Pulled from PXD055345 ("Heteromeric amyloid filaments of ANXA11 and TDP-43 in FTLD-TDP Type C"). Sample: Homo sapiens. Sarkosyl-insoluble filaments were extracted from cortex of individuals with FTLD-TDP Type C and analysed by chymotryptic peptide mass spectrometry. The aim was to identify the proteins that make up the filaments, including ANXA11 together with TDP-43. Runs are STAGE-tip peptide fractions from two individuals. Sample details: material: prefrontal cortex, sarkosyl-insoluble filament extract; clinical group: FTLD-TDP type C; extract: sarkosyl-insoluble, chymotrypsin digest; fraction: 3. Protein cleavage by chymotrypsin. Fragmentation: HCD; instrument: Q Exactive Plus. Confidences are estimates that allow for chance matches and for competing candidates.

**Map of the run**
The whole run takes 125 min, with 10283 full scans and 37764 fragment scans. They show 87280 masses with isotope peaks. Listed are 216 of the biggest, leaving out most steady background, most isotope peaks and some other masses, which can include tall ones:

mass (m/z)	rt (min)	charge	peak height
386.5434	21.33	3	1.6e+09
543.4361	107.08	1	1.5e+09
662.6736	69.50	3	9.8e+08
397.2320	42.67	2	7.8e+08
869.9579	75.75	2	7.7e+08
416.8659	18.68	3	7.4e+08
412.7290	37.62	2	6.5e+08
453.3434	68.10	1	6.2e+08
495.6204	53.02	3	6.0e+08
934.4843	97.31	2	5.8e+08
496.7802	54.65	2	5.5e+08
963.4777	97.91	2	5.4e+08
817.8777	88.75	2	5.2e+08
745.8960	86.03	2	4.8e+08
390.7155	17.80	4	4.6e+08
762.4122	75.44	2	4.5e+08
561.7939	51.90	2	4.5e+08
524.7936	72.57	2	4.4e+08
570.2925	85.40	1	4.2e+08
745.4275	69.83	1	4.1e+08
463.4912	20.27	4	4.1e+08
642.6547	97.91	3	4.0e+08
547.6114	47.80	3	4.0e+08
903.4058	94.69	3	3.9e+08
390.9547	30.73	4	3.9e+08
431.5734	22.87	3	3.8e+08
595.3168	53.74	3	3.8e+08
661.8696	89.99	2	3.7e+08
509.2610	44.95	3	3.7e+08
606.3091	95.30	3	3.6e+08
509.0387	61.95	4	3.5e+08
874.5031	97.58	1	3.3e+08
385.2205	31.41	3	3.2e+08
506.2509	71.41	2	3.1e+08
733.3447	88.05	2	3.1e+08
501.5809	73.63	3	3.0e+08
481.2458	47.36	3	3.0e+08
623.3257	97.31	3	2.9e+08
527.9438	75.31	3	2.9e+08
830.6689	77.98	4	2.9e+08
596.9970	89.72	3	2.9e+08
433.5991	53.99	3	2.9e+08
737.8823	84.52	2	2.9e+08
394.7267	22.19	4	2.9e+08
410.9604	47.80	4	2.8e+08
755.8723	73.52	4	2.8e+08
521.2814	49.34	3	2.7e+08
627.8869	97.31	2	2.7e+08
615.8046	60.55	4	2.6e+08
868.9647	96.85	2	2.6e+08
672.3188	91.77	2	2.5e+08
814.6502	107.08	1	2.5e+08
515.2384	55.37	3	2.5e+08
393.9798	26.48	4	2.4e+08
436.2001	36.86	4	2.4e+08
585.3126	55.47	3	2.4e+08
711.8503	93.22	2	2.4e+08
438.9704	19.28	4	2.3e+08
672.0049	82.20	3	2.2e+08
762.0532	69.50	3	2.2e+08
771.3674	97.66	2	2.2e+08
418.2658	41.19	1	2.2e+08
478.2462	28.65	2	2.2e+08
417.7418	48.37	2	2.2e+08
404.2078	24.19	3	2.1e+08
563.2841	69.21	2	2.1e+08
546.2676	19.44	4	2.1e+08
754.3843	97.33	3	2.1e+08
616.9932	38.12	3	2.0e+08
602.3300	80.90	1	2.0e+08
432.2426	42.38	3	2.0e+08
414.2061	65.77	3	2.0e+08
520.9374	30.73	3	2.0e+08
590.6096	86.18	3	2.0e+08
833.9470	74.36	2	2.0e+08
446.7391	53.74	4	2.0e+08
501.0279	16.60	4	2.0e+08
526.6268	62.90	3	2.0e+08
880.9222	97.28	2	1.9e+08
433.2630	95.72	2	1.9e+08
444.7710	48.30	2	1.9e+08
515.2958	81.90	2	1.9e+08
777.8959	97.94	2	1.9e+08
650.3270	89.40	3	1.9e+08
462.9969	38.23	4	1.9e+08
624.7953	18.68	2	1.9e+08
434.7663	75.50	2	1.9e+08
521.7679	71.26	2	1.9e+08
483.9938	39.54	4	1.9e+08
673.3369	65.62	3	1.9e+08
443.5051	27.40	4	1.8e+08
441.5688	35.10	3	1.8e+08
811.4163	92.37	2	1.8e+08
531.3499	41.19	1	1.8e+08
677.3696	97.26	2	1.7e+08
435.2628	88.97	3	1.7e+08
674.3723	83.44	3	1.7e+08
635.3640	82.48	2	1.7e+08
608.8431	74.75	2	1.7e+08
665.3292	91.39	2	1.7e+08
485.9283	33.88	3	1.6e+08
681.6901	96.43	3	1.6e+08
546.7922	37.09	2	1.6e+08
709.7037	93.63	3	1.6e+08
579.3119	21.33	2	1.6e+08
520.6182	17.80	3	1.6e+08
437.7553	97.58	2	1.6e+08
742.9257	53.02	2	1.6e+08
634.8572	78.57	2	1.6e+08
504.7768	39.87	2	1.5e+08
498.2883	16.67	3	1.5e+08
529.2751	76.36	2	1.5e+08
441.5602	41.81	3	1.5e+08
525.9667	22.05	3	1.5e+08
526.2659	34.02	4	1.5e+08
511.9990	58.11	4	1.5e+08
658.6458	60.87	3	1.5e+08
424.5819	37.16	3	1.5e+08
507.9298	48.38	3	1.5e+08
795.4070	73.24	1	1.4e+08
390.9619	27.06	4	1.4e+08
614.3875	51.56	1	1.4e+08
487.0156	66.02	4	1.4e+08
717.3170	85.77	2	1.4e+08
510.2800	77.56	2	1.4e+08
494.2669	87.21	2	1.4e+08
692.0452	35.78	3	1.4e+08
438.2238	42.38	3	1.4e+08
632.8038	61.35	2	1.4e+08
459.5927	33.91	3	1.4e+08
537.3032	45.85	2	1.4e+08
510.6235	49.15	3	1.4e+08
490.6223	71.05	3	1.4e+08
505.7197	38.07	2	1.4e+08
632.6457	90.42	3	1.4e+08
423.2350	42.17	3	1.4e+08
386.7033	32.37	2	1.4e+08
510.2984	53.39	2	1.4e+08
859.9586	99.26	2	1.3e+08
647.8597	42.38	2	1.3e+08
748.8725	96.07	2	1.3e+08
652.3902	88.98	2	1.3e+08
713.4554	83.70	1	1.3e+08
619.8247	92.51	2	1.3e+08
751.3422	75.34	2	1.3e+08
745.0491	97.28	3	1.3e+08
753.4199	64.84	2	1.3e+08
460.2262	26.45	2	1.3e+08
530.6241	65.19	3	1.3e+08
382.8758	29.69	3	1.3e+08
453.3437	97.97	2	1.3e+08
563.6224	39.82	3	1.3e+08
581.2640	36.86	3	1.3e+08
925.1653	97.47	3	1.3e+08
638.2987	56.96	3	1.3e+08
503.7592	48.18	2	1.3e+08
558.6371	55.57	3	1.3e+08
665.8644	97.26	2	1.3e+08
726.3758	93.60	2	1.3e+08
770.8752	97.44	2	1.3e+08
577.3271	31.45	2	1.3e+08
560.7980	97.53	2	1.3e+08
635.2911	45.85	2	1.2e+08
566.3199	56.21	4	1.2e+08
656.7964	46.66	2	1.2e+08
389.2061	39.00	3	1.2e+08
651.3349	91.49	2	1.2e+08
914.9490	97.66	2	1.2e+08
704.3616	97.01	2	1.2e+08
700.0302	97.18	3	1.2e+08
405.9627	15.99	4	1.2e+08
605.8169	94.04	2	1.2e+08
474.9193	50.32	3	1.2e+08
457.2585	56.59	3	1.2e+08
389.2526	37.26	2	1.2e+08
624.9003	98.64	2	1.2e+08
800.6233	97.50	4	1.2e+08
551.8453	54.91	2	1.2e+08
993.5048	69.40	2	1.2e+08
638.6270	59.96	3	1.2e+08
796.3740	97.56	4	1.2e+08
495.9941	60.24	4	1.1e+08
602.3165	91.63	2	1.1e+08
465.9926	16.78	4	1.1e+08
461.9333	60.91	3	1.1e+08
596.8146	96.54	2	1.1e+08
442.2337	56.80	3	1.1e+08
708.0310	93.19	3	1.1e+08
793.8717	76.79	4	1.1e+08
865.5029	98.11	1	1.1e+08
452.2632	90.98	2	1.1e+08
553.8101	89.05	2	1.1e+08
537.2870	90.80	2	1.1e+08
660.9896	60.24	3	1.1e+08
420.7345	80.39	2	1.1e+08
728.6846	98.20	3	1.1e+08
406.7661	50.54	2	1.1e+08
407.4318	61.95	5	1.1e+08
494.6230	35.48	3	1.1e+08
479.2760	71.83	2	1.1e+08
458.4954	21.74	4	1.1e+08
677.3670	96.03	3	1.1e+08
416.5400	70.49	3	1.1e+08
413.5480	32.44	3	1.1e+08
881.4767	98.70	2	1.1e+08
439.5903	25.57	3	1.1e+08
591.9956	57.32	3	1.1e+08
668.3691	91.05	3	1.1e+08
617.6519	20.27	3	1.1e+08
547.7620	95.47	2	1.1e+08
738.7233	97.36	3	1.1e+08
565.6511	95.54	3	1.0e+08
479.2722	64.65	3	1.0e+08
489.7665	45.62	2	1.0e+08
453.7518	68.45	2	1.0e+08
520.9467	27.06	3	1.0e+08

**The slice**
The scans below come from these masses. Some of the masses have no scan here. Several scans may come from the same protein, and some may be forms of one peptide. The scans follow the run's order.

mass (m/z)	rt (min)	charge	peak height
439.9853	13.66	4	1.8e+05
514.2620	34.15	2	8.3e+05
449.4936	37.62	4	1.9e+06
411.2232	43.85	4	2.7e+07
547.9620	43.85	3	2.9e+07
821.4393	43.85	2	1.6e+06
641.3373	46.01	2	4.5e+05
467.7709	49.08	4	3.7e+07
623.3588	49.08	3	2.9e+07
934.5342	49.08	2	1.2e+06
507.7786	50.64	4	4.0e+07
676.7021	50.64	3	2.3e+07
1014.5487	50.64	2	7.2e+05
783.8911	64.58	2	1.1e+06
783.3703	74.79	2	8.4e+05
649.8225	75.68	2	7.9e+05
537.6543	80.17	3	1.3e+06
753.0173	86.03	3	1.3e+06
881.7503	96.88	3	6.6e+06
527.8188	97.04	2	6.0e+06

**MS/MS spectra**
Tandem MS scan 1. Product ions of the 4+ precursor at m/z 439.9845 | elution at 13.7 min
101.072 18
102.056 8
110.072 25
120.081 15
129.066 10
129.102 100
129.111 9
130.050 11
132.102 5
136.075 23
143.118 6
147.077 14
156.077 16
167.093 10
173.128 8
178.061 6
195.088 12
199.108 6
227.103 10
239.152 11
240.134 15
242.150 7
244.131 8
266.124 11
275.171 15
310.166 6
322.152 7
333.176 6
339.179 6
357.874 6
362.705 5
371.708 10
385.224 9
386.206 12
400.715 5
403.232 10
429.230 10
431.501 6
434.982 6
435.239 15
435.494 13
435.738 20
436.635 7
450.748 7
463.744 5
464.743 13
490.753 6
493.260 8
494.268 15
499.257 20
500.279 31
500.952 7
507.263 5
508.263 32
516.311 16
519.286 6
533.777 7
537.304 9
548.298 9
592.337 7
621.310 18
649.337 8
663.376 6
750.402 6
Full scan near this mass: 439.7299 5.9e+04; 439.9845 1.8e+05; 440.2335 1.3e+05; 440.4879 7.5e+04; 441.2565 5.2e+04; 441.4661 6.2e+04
Proposed sequence: GHALQRHGASPELQKQ
Confidence in the match: near certain, 99%
Lower-ranked matches: -
From: Peroxisomal membrane protein 11B (PEX11B, O96011)
Peaks accounted for:
101.072 → imm. Q
102.056 → imm. E
110.072 → imm. H
129.066 → y1-H2O
130.050 → y1-NH3
147.077 → y1
167.093 → a2
195.088 → b2
266.124 → b3
275.171 → y2
310.166 → b9^3
339.179 → b10^3
362.705 → y6-H2O^2
371.708 → y6^2
386.206 → y3-NH3
400.715 → b7^2
403.232 → y3
429.230 → b8^2
450.748 → y8^2
464.743 → b9^2
499.257 → b10-H2O^2
507.263 → b5
508.263 → b10^2
516.311 → y4
621.310 → b12^2
663.376 → b6

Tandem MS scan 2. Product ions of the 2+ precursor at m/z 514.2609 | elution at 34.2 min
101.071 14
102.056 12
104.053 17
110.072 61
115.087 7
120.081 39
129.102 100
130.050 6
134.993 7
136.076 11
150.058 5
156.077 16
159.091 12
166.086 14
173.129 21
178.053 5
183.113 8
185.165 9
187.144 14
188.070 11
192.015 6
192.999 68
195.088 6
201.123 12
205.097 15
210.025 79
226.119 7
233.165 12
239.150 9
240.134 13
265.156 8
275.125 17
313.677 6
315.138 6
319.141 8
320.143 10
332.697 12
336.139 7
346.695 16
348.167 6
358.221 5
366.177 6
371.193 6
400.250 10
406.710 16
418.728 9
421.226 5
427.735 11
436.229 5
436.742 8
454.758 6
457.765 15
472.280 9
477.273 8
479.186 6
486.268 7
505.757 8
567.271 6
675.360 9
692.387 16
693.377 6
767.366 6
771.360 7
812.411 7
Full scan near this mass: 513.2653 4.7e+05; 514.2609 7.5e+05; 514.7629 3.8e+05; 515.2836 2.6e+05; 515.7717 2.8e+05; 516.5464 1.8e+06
Proposed sequence: KQLQGHMW
Confidence in the match: very likely, 90%
Lower-ranked matches: -
From: Enolase-phosphatase E1 (ENOPH1, Q9UHY7)
Peaks accounted for:
101.071 → imm. Q
104.053 → imm. M
110.072 → imm. H
159.091 → imm. W
205.097 → y1
239.150 → b2-H2O
240.134 → b2-NH3
336.139 → y2
346.695 → b6^2
436.229 → internal LQGH
505.757 → p-NH3^2
675.360 → b6-NH3
692.387 → b6
771.360 → y6

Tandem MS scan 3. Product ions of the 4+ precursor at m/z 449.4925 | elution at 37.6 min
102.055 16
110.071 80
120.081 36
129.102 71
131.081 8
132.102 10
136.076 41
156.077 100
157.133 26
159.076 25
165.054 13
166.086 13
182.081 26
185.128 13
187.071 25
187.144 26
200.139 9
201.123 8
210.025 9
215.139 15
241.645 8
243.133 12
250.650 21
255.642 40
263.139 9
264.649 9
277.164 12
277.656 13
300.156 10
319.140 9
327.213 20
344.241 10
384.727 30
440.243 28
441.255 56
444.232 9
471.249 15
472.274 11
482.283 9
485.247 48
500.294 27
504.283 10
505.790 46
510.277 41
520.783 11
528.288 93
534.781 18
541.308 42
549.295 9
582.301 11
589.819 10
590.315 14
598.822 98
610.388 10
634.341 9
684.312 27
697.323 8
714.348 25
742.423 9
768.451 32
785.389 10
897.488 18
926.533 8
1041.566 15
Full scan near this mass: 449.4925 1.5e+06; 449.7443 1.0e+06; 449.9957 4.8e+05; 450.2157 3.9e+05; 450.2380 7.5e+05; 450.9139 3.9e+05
Proposed sequence: RLGNSADALESAKRAVH
Confidence in the match: near certain, 99%
Lower-ranked matches: -
From: Peroxisomal membrane protein 11B (PEX11B, O96011)
Peaks accounted for:
102.055 → imm. E
110.071 → imm. H
131.081 → internal SA-CO
156.077 → y1
157.133 → internal AL-CO
159.076 → internal SA
185.128 → internal AL
187.071 → internal AD
200.139 → internal AK
215.139 → internal LE-CO
241.645 → y4^2
243.133 → internal LE
255.642 → b5-H2O^2
264.649 → b5^2
300.156 → internal DAL
327.213 → b3
384.727 → y7^2
440.243 → y8-H2O^2
441.255 → b4
482.283 → y4
500.294 → a5
505.790 → y9^2
510.277 → b5-H2O
528.288 → b5
541.308 → y10^2
582.301 → b6-NH3
589.819 → y11-H2O^2
598.822 → y11^2
634.341 → y12^2
697.323 → b7-NH3
714.348 → b7
768.451 → y7
785.389 → b8
897.488 → y8

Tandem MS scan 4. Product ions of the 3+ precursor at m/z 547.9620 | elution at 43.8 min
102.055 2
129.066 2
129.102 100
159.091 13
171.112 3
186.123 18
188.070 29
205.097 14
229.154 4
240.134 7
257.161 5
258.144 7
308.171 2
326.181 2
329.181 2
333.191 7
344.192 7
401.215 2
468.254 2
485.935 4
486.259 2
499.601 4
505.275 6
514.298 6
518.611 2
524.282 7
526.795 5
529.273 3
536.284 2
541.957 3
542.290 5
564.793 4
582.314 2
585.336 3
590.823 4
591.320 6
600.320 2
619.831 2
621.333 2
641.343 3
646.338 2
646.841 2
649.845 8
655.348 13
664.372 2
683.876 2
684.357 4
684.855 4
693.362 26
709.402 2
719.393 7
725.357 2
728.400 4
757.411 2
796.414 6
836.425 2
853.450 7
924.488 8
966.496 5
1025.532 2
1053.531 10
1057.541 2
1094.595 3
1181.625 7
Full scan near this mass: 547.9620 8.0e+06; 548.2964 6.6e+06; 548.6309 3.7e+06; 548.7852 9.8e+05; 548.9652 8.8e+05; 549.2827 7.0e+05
Proposed sequence: AGKSGLAPRVDQEKW
Confidence in the match: near certain, 99%
Lower-ranked matches: -
From: Peroxisomal membrane protein 11B (PEX11B, O96011)
Peaks accounted for:
102.055 → imm. E
129.066 → b2
159.091 → imm. W
205.097 → y1
240.134 → b3-NH3
257.161 → b3
258.144 → internal SGL
326.181 → b4-H2O
329.181 → internal SGLA
333.191 → y2
344.192 → b4
401.215 → b5
468.254 → internal PRVD
505.275 → y13^3
514.298 → b6
524.282 → y14^3
526.795 → b11^2
529.273 → y8^2
541.957 → p-H2O^3
542.290 → p-NH3^3
564.793 → y9^2
582.314 → b12-NH3^2
585.336 → b7
590.823 → b12^2
591.320 → b12^2 isotope
621.333 → y10^2
646.338 → b13-H2O^2
646.841 → b13-H2O^2 isotope
649.845 → y11^2
655.348 → b13^2
664.372 → b8-H2O
684.357 → y12-H2O^2
684.855 → y12-NH3^2
693.362 → y12^2
719.393 → b14^2
725.357 → internal PRVDQE
757.411 → y13^2
1057.541 → y8

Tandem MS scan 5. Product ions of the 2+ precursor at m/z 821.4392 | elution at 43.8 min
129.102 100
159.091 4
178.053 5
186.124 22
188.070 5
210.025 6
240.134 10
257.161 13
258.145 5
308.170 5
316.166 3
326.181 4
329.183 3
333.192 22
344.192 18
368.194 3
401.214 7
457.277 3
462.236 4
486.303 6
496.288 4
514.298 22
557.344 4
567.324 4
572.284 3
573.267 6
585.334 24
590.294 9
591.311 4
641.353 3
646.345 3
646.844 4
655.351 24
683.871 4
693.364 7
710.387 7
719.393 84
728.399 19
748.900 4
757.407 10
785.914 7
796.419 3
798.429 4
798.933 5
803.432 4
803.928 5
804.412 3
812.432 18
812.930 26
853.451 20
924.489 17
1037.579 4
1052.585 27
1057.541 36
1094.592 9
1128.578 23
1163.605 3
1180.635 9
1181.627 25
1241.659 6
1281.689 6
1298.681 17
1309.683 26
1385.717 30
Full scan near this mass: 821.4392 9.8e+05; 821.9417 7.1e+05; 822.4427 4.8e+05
The same neutral mass as scan 4, in a different charge state and at about the same time. Recurring here: scan 4's b6, b7, b13^2, b14^2, y2, y8, y12^2 and y13^2.
Proposed sequence: AGKSGLAPRVDQEKW
Confidence in the match: near certain, 99%
Lower-ranked matches: -
From: Peroxisomal membrane protein 11B (PEX11B, O96011)
Peaks accounted for:
159.091 → imm. W
186.124 → internal GK
240.134 → b3-NH3
257.161 → b3
258.145 → internal EK
316.166 → y2-NH3
326.181 → b4-H2O
329.183 → internal SGLA
333.192 → y2
344.192 → b4
401.214 → b5
462.236 → y3
486.303 → a6
496.288 → b6-H2O
514.298 → b6
567.324 → b7-H2O
572.284 → y4-H2O
573.267 → y4-NH3
585.334 → b7
590.294 → y4
646.345 → b13-H2O^2
646.844 → b13-H2O^2 isotope
655.351 → b13^2
693.364 → y12^2
710.387 → b14-H2O^2
719.393 → b14^2
748.900 → y13-NH3^2
757.407 → y13^2
785.914 → y14^2
812.432 → p-H2O^2
812.930 → p-NH3^2
1052.585 → b11
1057.541 → y8
1128.578 → y9
1163.605 → b12-NH3
1180.635 → b12
1241.659 → y10
1281.689 → a13
1298.681 → y11
1309.683 → b13
1385.717 → y12

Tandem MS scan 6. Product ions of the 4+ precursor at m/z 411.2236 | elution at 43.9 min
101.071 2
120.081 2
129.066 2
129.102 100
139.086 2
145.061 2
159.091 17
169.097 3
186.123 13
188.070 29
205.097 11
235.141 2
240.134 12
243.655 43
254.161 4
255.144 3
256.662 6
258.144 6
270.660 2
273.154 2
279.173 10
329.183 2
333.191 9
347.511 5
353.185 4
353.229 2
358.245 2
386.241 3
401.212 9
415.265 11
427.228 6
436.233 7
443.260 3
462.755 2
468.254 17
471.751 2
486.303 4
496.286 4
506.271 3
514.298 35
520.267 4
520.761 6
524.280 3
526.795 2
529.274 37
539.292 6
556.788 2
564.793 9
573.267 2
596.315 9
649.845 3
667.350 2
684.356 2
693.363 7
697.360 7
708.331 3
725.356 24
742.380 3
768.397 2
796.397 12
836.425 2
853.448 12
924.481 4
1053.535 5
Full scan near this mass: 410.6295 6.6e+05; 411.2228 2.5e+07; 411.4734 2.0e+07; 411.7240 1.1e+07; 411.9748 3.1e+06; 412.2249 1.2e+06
The same neutral mass as scan 4, at another charge and at about the same time. Recurring here: scan 4's b11^2, y1, y2, y8^2, y9^2, y11^2, y12^2 and y14^3.
Proposed sequence: AGKSGLAPRVDQEKW
Confidence in the match: near certain, 99%
Lower-ranked matches: -
From: Peroxisomal membrane protein 11B (PEX11B, O96011)
Peaks accounted for:
101.071 → a2
120.081 → b3-H2O^2
129.066 → b2
159.091 → imm. W
205.097 → y1
240.134 → b3-NH3
255.144 → internal GKS-H2O
258.144 → internal SGL
273.154 → internal GKS
329.183 → internal SGLA
333.191 → y2
353.185 → y8^3
353.229 → internal PRV
386.241 → internal KSGL
401.212 → b5
468.254 → internal PRVD
486.303 → a6
496.286 → b6-H2O
514.298 → b6
520.267 → y8-H2O^2
520.761 → y8-NH3^2
524.280 → y14^3
526.795 → b11^2
529.274 → y8^2
564.793 → y9^2
573.267 → y4-NH3
596.315 → internal PRVDQ
649.845 → y11^2
684.356 → y12-H2O^2
693.363 → y12^2
725.356 → internal PRVDQE

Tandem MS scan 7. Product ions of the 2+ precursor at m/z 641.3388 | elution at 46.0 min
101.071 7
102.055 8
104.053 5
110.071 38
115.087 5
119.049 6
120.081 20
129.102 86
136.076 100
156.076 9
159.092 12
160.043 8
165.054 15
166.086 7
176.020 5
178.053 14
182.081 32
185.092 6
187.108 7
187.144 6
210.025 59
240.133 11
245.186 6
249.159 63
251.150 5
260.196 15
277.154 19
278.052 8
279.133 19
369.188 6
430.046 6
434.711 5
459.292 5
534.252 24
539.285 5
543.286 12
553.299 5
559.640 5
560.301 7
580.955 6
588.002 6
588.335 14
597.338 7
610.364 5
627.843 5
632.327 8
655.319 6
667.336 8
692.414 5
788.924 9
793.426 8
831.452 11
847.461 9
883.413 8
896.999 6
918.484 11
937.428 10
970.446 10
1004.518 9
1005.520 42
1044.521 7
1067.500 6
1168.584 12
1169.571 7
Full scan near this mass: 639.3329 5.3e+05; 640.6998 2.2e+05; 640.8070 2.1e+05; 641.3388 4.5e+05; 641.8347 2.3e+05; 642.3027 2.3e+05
Proposed sequence: IYSSGSVEAQKL
Confidence in the match: near certain, 99%
Lower-ranked matches: -
From: Enolase-phosphatase E1 (ENOPH1, Q9UHY7)
Peaks accounted for:
101.071 → imm. Q
102.055 → imm. E
136.076 → imm. Y
249.159 → a2
260.196 → y2
277.154 → b2
459.292 → y4
588.335 → y5
632.327 → p-H2O^2
831.452 → y8
918.484 → y9
1005.520 → y10
1168.584 → y11

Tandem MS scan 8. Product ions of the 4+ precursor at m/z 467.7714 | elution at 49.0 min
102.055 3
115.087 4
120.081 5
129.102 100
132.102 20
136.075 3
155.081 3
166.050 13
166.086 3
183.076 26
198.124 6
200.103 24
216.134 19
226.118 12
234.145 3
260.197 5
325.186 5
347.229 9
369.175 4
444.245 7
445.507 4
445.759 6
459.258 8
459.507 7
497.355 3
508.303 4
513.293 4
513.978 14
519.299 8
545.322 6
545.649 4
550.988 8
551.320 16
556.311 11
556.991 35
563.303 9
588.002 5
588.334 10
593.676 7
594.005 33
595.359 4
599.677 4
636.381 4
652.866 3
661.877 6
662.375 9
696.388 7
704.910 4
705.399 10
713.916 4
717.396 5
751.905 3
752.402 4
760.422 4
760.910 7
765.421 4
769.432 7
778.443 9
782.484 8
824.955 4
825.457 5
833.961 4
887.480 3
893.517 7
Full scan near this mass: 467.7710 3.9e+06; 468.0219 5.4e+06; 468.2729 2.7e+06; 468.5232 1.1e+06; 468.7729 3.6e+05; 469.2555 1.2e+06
Proposed sequence: AQEGVIRVKPQVSESKL
Confidence in the match: near certain, 99%
Lower-ranked matches: -
From: Acyl-coenzyme A thioesterase 8 (ACOT8, O14734)
Peaks accounted for:
102.055 → imm. E
132.102 → y1
183.076 → b2-NH3
200.103 → b2
260.197 → y2
325.186 → internal PQV
347.229 → y3
444.245 → y8^2
497.355 → internal IRVK
513.978 → y14^3
556.991 → y15^3
563.303 → y5
599.677 → y16^3
662.375 → y6
887.480 → y8

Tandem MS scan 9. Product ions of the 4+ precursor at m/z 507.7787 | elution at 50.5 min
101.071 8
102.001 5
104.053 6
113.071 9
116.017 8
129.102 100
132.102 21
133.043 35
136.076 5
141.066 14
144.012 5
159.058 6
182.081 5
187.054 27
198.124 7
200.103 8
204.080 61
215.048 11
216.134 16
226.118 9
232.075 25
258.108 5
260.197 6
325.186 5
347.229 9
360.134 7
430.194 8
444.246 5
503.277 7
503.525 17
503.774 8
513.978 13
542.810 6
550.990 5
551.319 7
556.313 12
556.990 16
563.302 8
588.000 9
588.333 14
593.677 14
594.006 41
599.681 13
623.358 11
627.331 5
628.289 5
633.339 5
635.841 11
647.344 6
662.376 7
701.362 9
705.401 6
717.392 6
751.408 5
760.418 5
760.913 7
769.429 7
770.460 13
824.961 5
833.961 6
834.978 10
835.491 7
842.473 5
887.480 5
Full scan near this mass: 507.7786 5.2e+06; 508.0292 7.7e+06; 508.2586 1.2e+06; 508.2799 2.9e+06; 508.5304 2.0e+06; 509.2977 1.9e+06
Against scan 8, this peptide measures about 160.03 Da heavier. Shared peaks include that scan's y3, y5, y6, y8, y8^2, y14^3, y15^3 and y16^3. Shifted by that mass: scan 8's b2 to 360.134 (b3 here).
Proposed sequence: C[+57.0215]AQEGVIRVKPQVSESKL
Confidence in the match: near certain, 99%
Lower-ranked matches: -
From: Acyl-coenzyme A thioesterase 8 (ACOT8, O14734)
Peaks accounted for:
101.071 → imm. Q
132.102 → y1
133.043 → a1
204.080 → a2
232.075 → b2
260.197 → y2
325.186 → internal PQV
347.229 → y3
360.134 → b3
444.246 → y8^2
503.277 → p-H2O^4
503.525 → p-NH3^4
503.774 → p-NH3^4 isotope
513.978 → y14^3
556.990 → y15^3
563.302 → y5
599.681 → y16^3
623.358 → y17^3
628.289 → internal PQVSES
662.376 → y6
770.460 → y14^2
834.978 → y15^2
887.480 → y8

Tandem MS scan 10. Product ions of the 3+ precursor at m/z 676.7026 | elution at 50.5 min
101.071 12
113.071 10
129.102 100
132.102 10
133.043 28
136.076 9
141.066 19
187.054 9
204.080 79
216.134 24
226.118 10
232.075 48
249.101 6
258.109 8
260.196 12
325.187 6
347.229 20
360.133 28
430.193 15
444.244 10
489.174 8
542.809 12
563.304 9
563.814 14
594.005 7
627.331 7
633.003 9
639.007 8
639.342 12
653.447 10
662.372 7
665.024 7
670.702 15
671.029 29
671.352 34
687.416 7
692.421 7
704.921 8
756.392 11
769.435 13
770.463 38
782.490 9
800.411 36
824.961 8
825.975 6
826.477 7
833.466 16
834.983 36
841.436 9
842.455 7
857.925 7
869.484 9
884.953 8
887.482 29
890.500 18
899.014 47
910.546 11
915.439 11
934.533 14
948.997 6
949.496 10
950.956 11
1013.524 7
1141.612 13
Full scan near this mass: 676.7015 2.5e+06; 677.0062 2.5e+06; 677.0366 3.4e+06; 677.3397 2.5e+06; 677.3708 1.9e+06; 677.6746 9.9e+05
Same neutral mass as scan 9, in a different charge state and at about the same time. Shared peaks include that scan's y2, y3, y5, y6, y8, y8^2, y14^2 and y15^2.
Proposed sequence: C[+57.0215]AQEGVIRVKPQVSESKL
Confidence in the match: near certain, 99%
Lower-ranked matches: -
From: Acyl-coenzyme A thioesterase 8 (ACOT8, O14734)
Peaks accounted for:
101.071 → imm. Q
132.102 → y1
133.043 → a1
204.080 → a2
216.134 → internal SK
226.118 → internal PQ
232.075 → b2
258.109 → internal QE
260.196 → y2
325.187 → internal PQV
347.229 → y3
360.133 → b3
444.244 → y8^2
489.174 → b4
563.304 → y5
662.372 → y6
670.702 → p-H2O^3
671.029 → p-NH3^3
692.421 → y12^2
770.463 → y14^2
825.975 → y15-H2O^2
826.477 → y15-NH3^2
834.983 → y15^2
841.436 → b15^2
884.953 → b16^2
887.482 → y8
890.500 → y16-NH3^2
899.014 → y16^2
934.533 → y17^2
948.997 → b17^2
949.496 → b17^2 isotope
1013.524 → b9
1141.612 → b10

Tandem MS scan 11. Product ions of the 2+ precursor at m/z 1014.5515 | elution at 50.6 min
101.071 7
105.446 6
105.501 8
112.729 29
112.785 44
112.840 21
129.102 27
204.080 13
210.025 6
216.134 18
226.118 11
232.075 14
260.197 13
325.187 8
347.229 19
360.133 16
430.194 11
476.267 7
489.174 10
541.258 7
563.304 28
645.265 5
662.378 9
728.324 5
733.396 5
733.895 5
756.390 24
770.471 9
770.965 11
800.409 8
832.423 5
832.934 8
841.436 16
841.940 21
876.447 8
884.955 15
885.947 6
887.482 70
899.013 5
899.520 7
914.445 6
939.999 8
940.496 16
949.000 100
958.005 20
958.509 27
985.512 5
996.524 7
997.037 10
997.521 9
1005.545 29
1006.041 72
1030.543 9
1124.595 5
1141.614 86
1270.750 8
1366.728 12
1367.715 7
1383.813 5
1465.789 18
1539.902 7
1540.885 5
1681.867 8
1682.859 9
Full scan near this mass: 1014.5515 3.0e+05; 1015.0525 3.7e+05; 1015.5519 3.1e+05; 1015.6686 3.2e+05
The same neutral mass as scan 10, at another charge and at about the same time. The peaks in common include scan 10's b17^2, y2, y3, y5, y6, y8, y14^2 and y16^2.
Proposed sequence: C[+57.0215]AQEGVIRVKPQVSESKL
Confidence in the match: near certain, 99%
Lower-ranked matches: -
From: Acyl-coenzyme A thioesterase 8 (ACOT8, O14734)
Peaks accounted for:
101.071 → imm. Q
204.080 → a2
216.134 → internal SK
226.118 → internal PQ
232.075 → b2
260.197 → y2
325.187 → internal PQV
347.229 → y3
360.133 → b3
476.267 → y4
489.174 → b4
541.258 → internal PQVSE
563.304 → y5
645.265 → b6
662.378 → y6
733.396 → b13^2
733.895 → b13^2 isotope
770.471 → y14^2
832.423 → b15-H2O^2
832.934 → b15-NH3^2
841.436 → b15^2
841.940 → b15^2 isotope
876.447 → b16-NH3^2
884.955 → b16^2
887.482 → y8
899.013 → y16^2
899.520 → y16^2 isotope
914.445 → b8
939.999 → b17-H2O^2
940.496 → b17-NH3^2
949.000 → b17^2
1005.545 → p-H2O^2
1006.041 → p-NH3^2
1124.595 → b10-NH3
1141.614 → b10
1270.750 → y11
1366.728 → b12
1383.813 → y12
1465.789 → b13
1539.902 → y14
1681.867 → b15
1682.859 → b15 isotope

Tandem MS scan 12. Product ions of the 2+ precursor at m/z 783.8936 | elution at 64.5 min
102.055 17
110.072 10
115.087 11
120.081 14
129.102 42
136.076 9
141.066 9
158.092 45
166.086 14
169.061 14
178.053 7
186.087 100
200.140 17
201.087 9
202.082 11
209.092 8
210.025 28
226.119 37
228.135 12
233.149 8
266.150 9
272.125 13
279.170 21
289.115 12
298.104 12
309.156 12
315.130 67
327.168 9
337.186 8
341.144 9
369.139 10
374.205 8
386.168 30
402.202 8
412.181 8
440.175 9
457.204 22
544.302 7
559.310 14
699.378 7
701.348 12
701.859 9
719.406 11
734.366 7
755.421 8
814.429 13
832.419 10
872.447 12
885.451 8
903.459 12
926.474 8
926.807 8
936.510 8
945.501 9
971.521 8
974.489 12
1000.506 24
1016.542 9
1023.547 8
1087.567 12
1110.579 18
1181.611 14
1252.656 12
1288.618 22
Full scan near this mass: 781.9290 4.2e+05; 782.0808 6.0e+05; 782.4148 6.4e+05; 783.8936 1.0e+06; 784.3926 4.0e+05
Proposed sequence: NAEAASSKLQSSNIF
Confidence in the match: near certain, 99%
Lower-ranked matches: -
From: AP-1 complex subunit beta-1 (AP1B1, Q10567)
Peaks accounted for:
102.055 → imm. E
120.081 → imm. F
158.092 → a2
166.086 → y1
169.061 → b2-NH3
186.087 → b2
200.140 → internal NI-CO
201.087 → internal AE
202.082 → internal SN
228.135 → internal NI
272.125 → internal AEA
279.170 → y2
289.115 → internal SSN
298.104 → b3-NH3
315.130 → b3
369.139 → b4-NH3
374.205 → internal ASSK
386.168 → b4
402.202 → internal SSNI
440.175 → b5-NH3
457.204 → b5
701.348 → b14^2
872.447 → b9
936.510 → y8
1000.506 → b10
1023.547 → y9
1110.579 → y10
1181.611 → y11
1252.656 → y12
1288.618 → b13

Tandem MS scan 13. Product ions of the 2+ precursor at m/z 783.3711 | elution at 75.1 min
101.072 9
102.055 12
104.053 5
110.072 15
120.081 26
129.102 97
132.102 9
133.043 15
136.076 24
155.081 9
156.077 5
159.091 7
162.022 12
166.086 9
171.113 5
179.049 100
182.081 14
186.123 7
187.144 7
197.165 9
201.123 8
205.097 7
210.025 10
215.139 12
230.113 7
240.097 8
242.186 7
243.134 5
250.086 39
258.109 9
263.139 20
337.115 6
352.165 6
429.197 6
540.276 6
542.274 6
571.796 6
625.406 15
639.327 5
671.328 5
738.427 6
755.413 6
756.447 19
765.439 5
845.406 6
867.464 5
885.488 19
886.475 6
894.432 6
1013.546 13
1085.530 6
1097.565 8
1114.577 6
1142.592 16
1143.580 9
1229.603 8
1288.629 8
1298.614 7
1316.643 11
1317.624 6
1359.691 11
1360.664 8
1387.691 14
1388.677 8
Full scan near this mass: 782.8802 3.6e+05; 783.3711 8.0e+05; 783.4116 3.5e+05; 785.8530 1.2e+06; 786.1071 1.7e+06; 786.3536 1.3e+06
Proposed sequence: EIRLLMEQESSAC[+57.0215]
Confidence in the match: near certain, 99%
Lower-ranked matches: -
From: Peroxisomal membrane protein 11B (PEX11B, O96011)
Peaks accounted for:
101.072 → imm. Q
102.055 → a1
104.053 → imm. M
133.043 → imm. C(cam)
179.049 → y1
215.139 → a2
243.134 → b2
250.086 → y2
337.115 → y3
571.796 → b9^2
625.406 → b5
738.427 → b6-H2O
756.447 → b6
867.464 → b7-H2O
885.488 → b7
1013.546 → b8
1142.592 → b9
1229.603 → b10
1316.643 → b11
1359.691 → a12
1387.691 → b12

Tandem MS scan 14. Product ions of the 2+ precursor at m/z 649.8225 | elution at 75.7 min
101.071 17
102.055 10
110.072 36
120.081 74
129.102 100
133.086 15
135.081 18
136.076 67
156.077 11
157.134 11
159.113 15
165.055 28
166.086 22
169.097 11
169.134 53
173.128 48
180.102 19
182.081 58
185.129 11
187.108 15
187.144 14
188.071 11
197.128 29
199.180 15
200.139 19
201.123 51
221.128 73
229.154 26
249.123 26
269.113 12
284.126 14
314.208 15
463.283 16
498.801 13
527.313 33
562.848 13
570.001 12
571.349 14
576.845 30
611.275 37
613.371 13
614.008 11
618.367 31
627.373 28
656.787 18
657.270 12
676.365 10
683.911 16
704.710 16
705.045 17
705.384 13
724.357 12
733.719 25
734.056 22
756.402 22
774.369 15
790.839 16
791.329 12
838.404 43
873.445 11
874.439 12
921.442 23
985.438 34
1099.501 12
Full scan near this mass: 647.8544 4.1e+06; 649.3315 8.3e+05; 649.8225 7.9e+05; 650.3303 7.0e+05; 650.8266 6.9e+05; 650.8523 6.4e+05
Proposed sequence: SLIM[+15.9949]NLSRDAY
Confidence in the match: near certain, 99%
Lower-ranked matches: -
From: Peroxisomal membrane protein 11B (PEX11B, O96011)
Peaks accounted for:
136.076 → imm. Y
173.128 → a2
182.081 → y1
201.123 → b2
314.208 → b3
611.275 → y5
724.357 → y6
838.404 → y7
921.442 → y8-CH4SO
985.438 → y8

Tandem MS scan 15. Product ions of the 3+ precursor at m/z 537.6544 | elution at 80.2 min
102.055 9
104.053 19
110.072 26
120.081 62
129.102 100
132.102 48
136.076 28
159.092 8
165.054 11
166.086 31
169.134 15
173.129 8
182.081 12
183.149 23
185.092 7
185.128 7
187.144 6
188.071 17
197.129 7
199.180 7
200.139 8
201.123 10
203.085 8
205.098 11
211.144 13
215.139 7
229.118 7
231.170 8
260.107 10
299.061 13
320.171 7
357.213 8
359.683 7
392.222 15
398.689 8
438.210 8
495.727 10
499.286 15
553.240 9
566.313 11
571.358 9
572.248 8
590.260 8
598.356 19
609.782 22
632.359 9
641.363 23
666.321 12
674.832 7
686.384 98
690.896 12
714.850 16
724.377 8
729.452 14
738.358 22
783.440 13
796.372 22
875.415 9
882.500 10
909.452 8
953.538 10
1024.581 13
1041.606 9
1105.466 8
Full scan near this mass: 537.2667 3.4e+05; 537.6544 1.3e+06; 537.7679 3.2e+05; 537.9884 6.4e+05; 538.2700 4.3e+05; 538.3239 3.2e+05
Proposed sequence: RLLSTDPVAAKEVVL
Confidence in the match: near certain, 99%
Lower-ranked matches: -
From: AP-1 complex subunit beta-1 (AP1B1, Q10567)
Peaks accounted for:
102.055 → imm. E
132.102 → y1
231.170 → y2
357.213 → internal KEV
392.222 → b7^2
571.358 → b5
632.359 → b12-H2O^2
641.363 → b12^2
686.384 → b6
690.896 → b13^2
729.452 → y7
783.440 → b7
882.500 → b8
953.538 → b9
1024.581 → b10

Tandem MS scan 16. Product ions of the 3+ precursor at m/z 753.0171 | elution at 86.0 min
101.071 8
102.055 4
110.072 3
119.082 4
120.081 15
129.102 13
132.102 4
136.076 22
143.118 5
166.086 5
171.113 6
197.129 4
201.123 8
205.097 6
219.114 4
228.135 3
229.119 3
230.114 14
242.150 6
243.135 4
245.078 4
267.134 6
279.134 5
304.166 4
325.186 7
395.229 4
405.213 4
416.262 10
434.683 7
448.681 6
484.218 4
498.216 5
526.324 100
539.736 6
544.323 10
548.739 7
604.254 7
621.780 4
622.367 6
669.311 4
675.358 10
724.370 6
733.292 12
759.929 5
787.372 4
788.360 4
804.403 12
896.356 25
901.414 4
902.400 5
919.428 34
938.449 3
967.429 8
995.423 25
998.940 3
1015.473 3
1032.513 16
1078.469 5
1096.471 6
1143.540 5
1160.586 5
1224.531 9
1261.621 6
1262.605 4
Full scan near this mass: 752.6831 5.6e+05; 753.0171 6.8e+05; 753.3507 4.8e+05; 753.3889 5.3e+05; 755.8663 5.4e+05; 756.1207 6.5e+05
Proposed sequence: ATRC[+57.0215]DEYVTQLDEMQRQL via the M+1 peak
Confidence in the match: near certain, 99%
Lower-ranked matches: -
From: Protein bicaudal D homolog 1 (BICD1, Q96G01)
Peaks accounted for:
101.071 → imm. Q
102.055 → imm. E
132.102 → y1
136.076 → imm. Y
201.123 → internal VT
229.119 → internal LD
230.114 → internal TQ
242.150 → y2-H2O
243.135 → y2-NH3
245.078 → internal DE
416.262 → y3
448.681 → b7^2
498.216 → b8^2
539.736 → b9-H2O^2
544.323 → y4
548.739 → b9^2
604.254 → b5
669.311 → b11^2
675.358 → y5
733.292 → b6
787.372 → y6-NH3
804.403 → y6
896.356 → b7
901.414 → y7-H2O
902.400 → y7-NH3
919.428 → y7
967.429 → a8
995.423 → b8
998.940 → b16^2
1032.513 → y8
1078.469 → b9-H2O
1096.471 → b9
1143.540 → y9-NH3
1224.531 → b10
1261.621 → y10

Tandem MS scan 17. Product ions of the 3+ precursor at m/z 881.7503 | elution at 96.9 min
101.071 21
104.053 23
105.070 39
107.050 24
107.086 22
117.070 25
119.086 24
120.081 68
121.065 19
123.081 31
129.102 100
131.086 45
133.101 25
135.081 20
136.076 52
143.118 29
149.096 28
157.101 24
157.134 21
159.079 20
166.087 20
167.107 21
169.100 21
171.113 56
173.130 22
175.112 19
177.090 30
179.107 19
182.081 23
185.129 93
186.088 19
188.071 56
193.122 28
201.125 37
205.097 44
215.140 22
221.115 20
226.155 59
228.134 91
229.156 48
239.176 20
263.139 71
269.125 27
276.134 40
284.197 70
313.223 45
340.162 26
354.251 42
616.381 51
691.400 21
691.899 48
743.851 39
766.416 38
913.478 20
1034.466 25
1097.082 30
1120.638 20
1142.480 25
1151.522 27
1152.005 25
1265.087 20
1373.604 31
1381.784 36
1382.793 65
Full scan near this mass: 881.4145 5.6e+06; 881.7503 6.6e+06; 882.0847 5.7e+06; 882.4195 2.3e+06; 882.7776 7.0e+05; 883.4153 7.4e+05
Proposed sequence: no confident match

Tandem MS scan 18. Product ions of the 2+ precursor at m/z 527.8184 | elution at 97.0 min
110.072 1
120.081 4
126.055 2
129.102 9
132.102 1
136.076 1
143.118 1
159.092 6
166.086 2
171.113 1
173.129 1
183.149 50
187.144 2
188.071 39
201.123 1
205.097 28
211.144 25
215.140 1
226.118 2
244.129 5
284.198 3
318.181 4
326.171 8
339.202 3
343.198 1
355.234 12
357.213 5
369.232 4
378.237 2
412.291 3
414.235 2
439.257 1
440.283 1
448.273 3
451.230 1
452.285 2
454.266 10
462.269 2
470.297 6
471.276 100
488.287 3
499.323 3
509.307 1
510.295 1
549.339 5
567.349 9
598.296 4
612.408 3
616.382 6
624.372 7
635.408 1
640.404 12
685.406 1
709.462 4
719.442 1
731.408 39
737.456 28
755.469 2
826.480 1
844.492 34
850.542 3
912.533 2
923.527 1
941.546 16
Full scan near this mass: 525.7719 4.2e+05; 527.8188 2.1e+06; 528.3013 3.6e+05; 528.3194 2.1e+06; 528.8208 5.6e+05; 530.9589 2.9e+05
Proposed sequence: IPLDKLGLW
Confidence in the match: near certain, 99%
Lower-ranked matches: -
From: Peroxisomal membrane protein 11B (PEX11B, O96011)
Peaks accounted for:
143.118 → internal LG-CO
159.092 → imm. W
171.113 → internal LG
183.149 → a2
205.097 → y1
211.144 → b2
244.129 → internal DK
284.198 → internal LGL
318.181 → y2
326.171 → internal PLD
357.213 → internal LDK
369.232 → b7^2
412.291 → internal KLGL
414.235 → y7-NH3^2
439.257 → b4
454.266 → internal PLDK
462.269 → y8-H2O^2
470.297 → internal LDKL
471.276 → y8^2
488.287 → y4
549.339 → b5-H2O
567.349 → b5
616.382 → y5
624.372 → internal PLDKLG
709.462 → a7
719.442 → b7-H2O
731.408 → y6
737.456 → b7
826.480 → y7-H2O
844.492 → y7
850.542 → b8
923.527 → y8-H2O
941.546 → y8

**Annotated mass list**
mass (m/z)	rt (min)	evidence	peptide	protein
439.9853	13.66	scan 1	GHALQRHGASPELQKQ	PEX11B
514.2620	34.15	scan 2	KQLQGHMW	ENOPH1
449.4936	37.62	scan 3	RLGNSADALESAKRAVH	PEX11B
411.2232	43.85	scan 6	AGKSGLAPRVDQEKW	PEX11B
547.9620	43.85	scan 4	AGKSGLAPRVDQEKW	PEX11B
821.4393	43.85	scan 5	AGKSGLAPRVDQEKW	PEX11B
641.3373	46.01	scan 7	IYSSGSVEAQKL	ENOPH1
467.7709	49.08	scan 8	AQEGVIRVKPQVSESKL	ACOT8
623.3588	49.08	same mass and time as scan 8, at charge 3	AQEGVIRVKPQVSESKL	ACOT8
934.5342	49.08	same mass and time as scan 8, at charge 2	AQEGVIRVKPQVSESKL	ACOT8
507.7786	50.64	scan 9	C[+57.0215]AQEGVIRVKPQVSESKL	ACOT8
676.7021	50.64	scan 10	C[+57.0215]AQEGVIRVKPQVSESKL	ACOT8
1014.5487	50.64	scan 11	C[+57.0215]AQEGVIRVKPQVSESKL	ACOT8
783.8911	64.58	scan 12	NAEAASSKLQSSNIF	AP1B1
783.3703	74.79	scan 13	EIRLLMEQESSAC[+57.0215]	PEX11B
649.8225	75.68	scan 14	SLIM[+15.9949]NLSRDAY	PEX11B
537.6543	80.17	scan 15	RLLSTDPVAAKEVVL	AP1B1
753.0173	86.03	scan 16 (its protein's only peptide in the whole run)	ATRC[+57.0215]DEYVTQLDEMQRQL via the M+1 peak	BICD1 (rests on one peptide)
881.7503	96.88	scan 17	unknown	-
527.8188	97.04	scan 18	IPLDKLGLW	PEX11B

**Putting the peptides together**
- Scans 1, 3, 4, 5, 6, 13, 14 and 18: 6 peptides of Peroxisomal membrane protein 11B (PEX11B, O96011). These scans cover residues 29-44, 60-76, 105-119, 130-153 and 220-228 of its 259 residues.
- Scans 2 and 7: 2 peptides of Enolase-phosphatase E1 (ENOPH1, Q9UHY7). These scans cover residues 111-118 and 151-162 of its 261 residues.
- Scans 8, 9, 10 and 11: 2 peptides of Acyl-coenzyme A thioesterase 8 (ACOT8, O14734). These scans cover residues 302-319 of its 319 residues.
- Scans 12 and 15: 2 peptides of AP-1 complex subunit beta-1 (AP1B1, Q10567). These scans cover residues 528-542 and 869-883 of its 949 residues.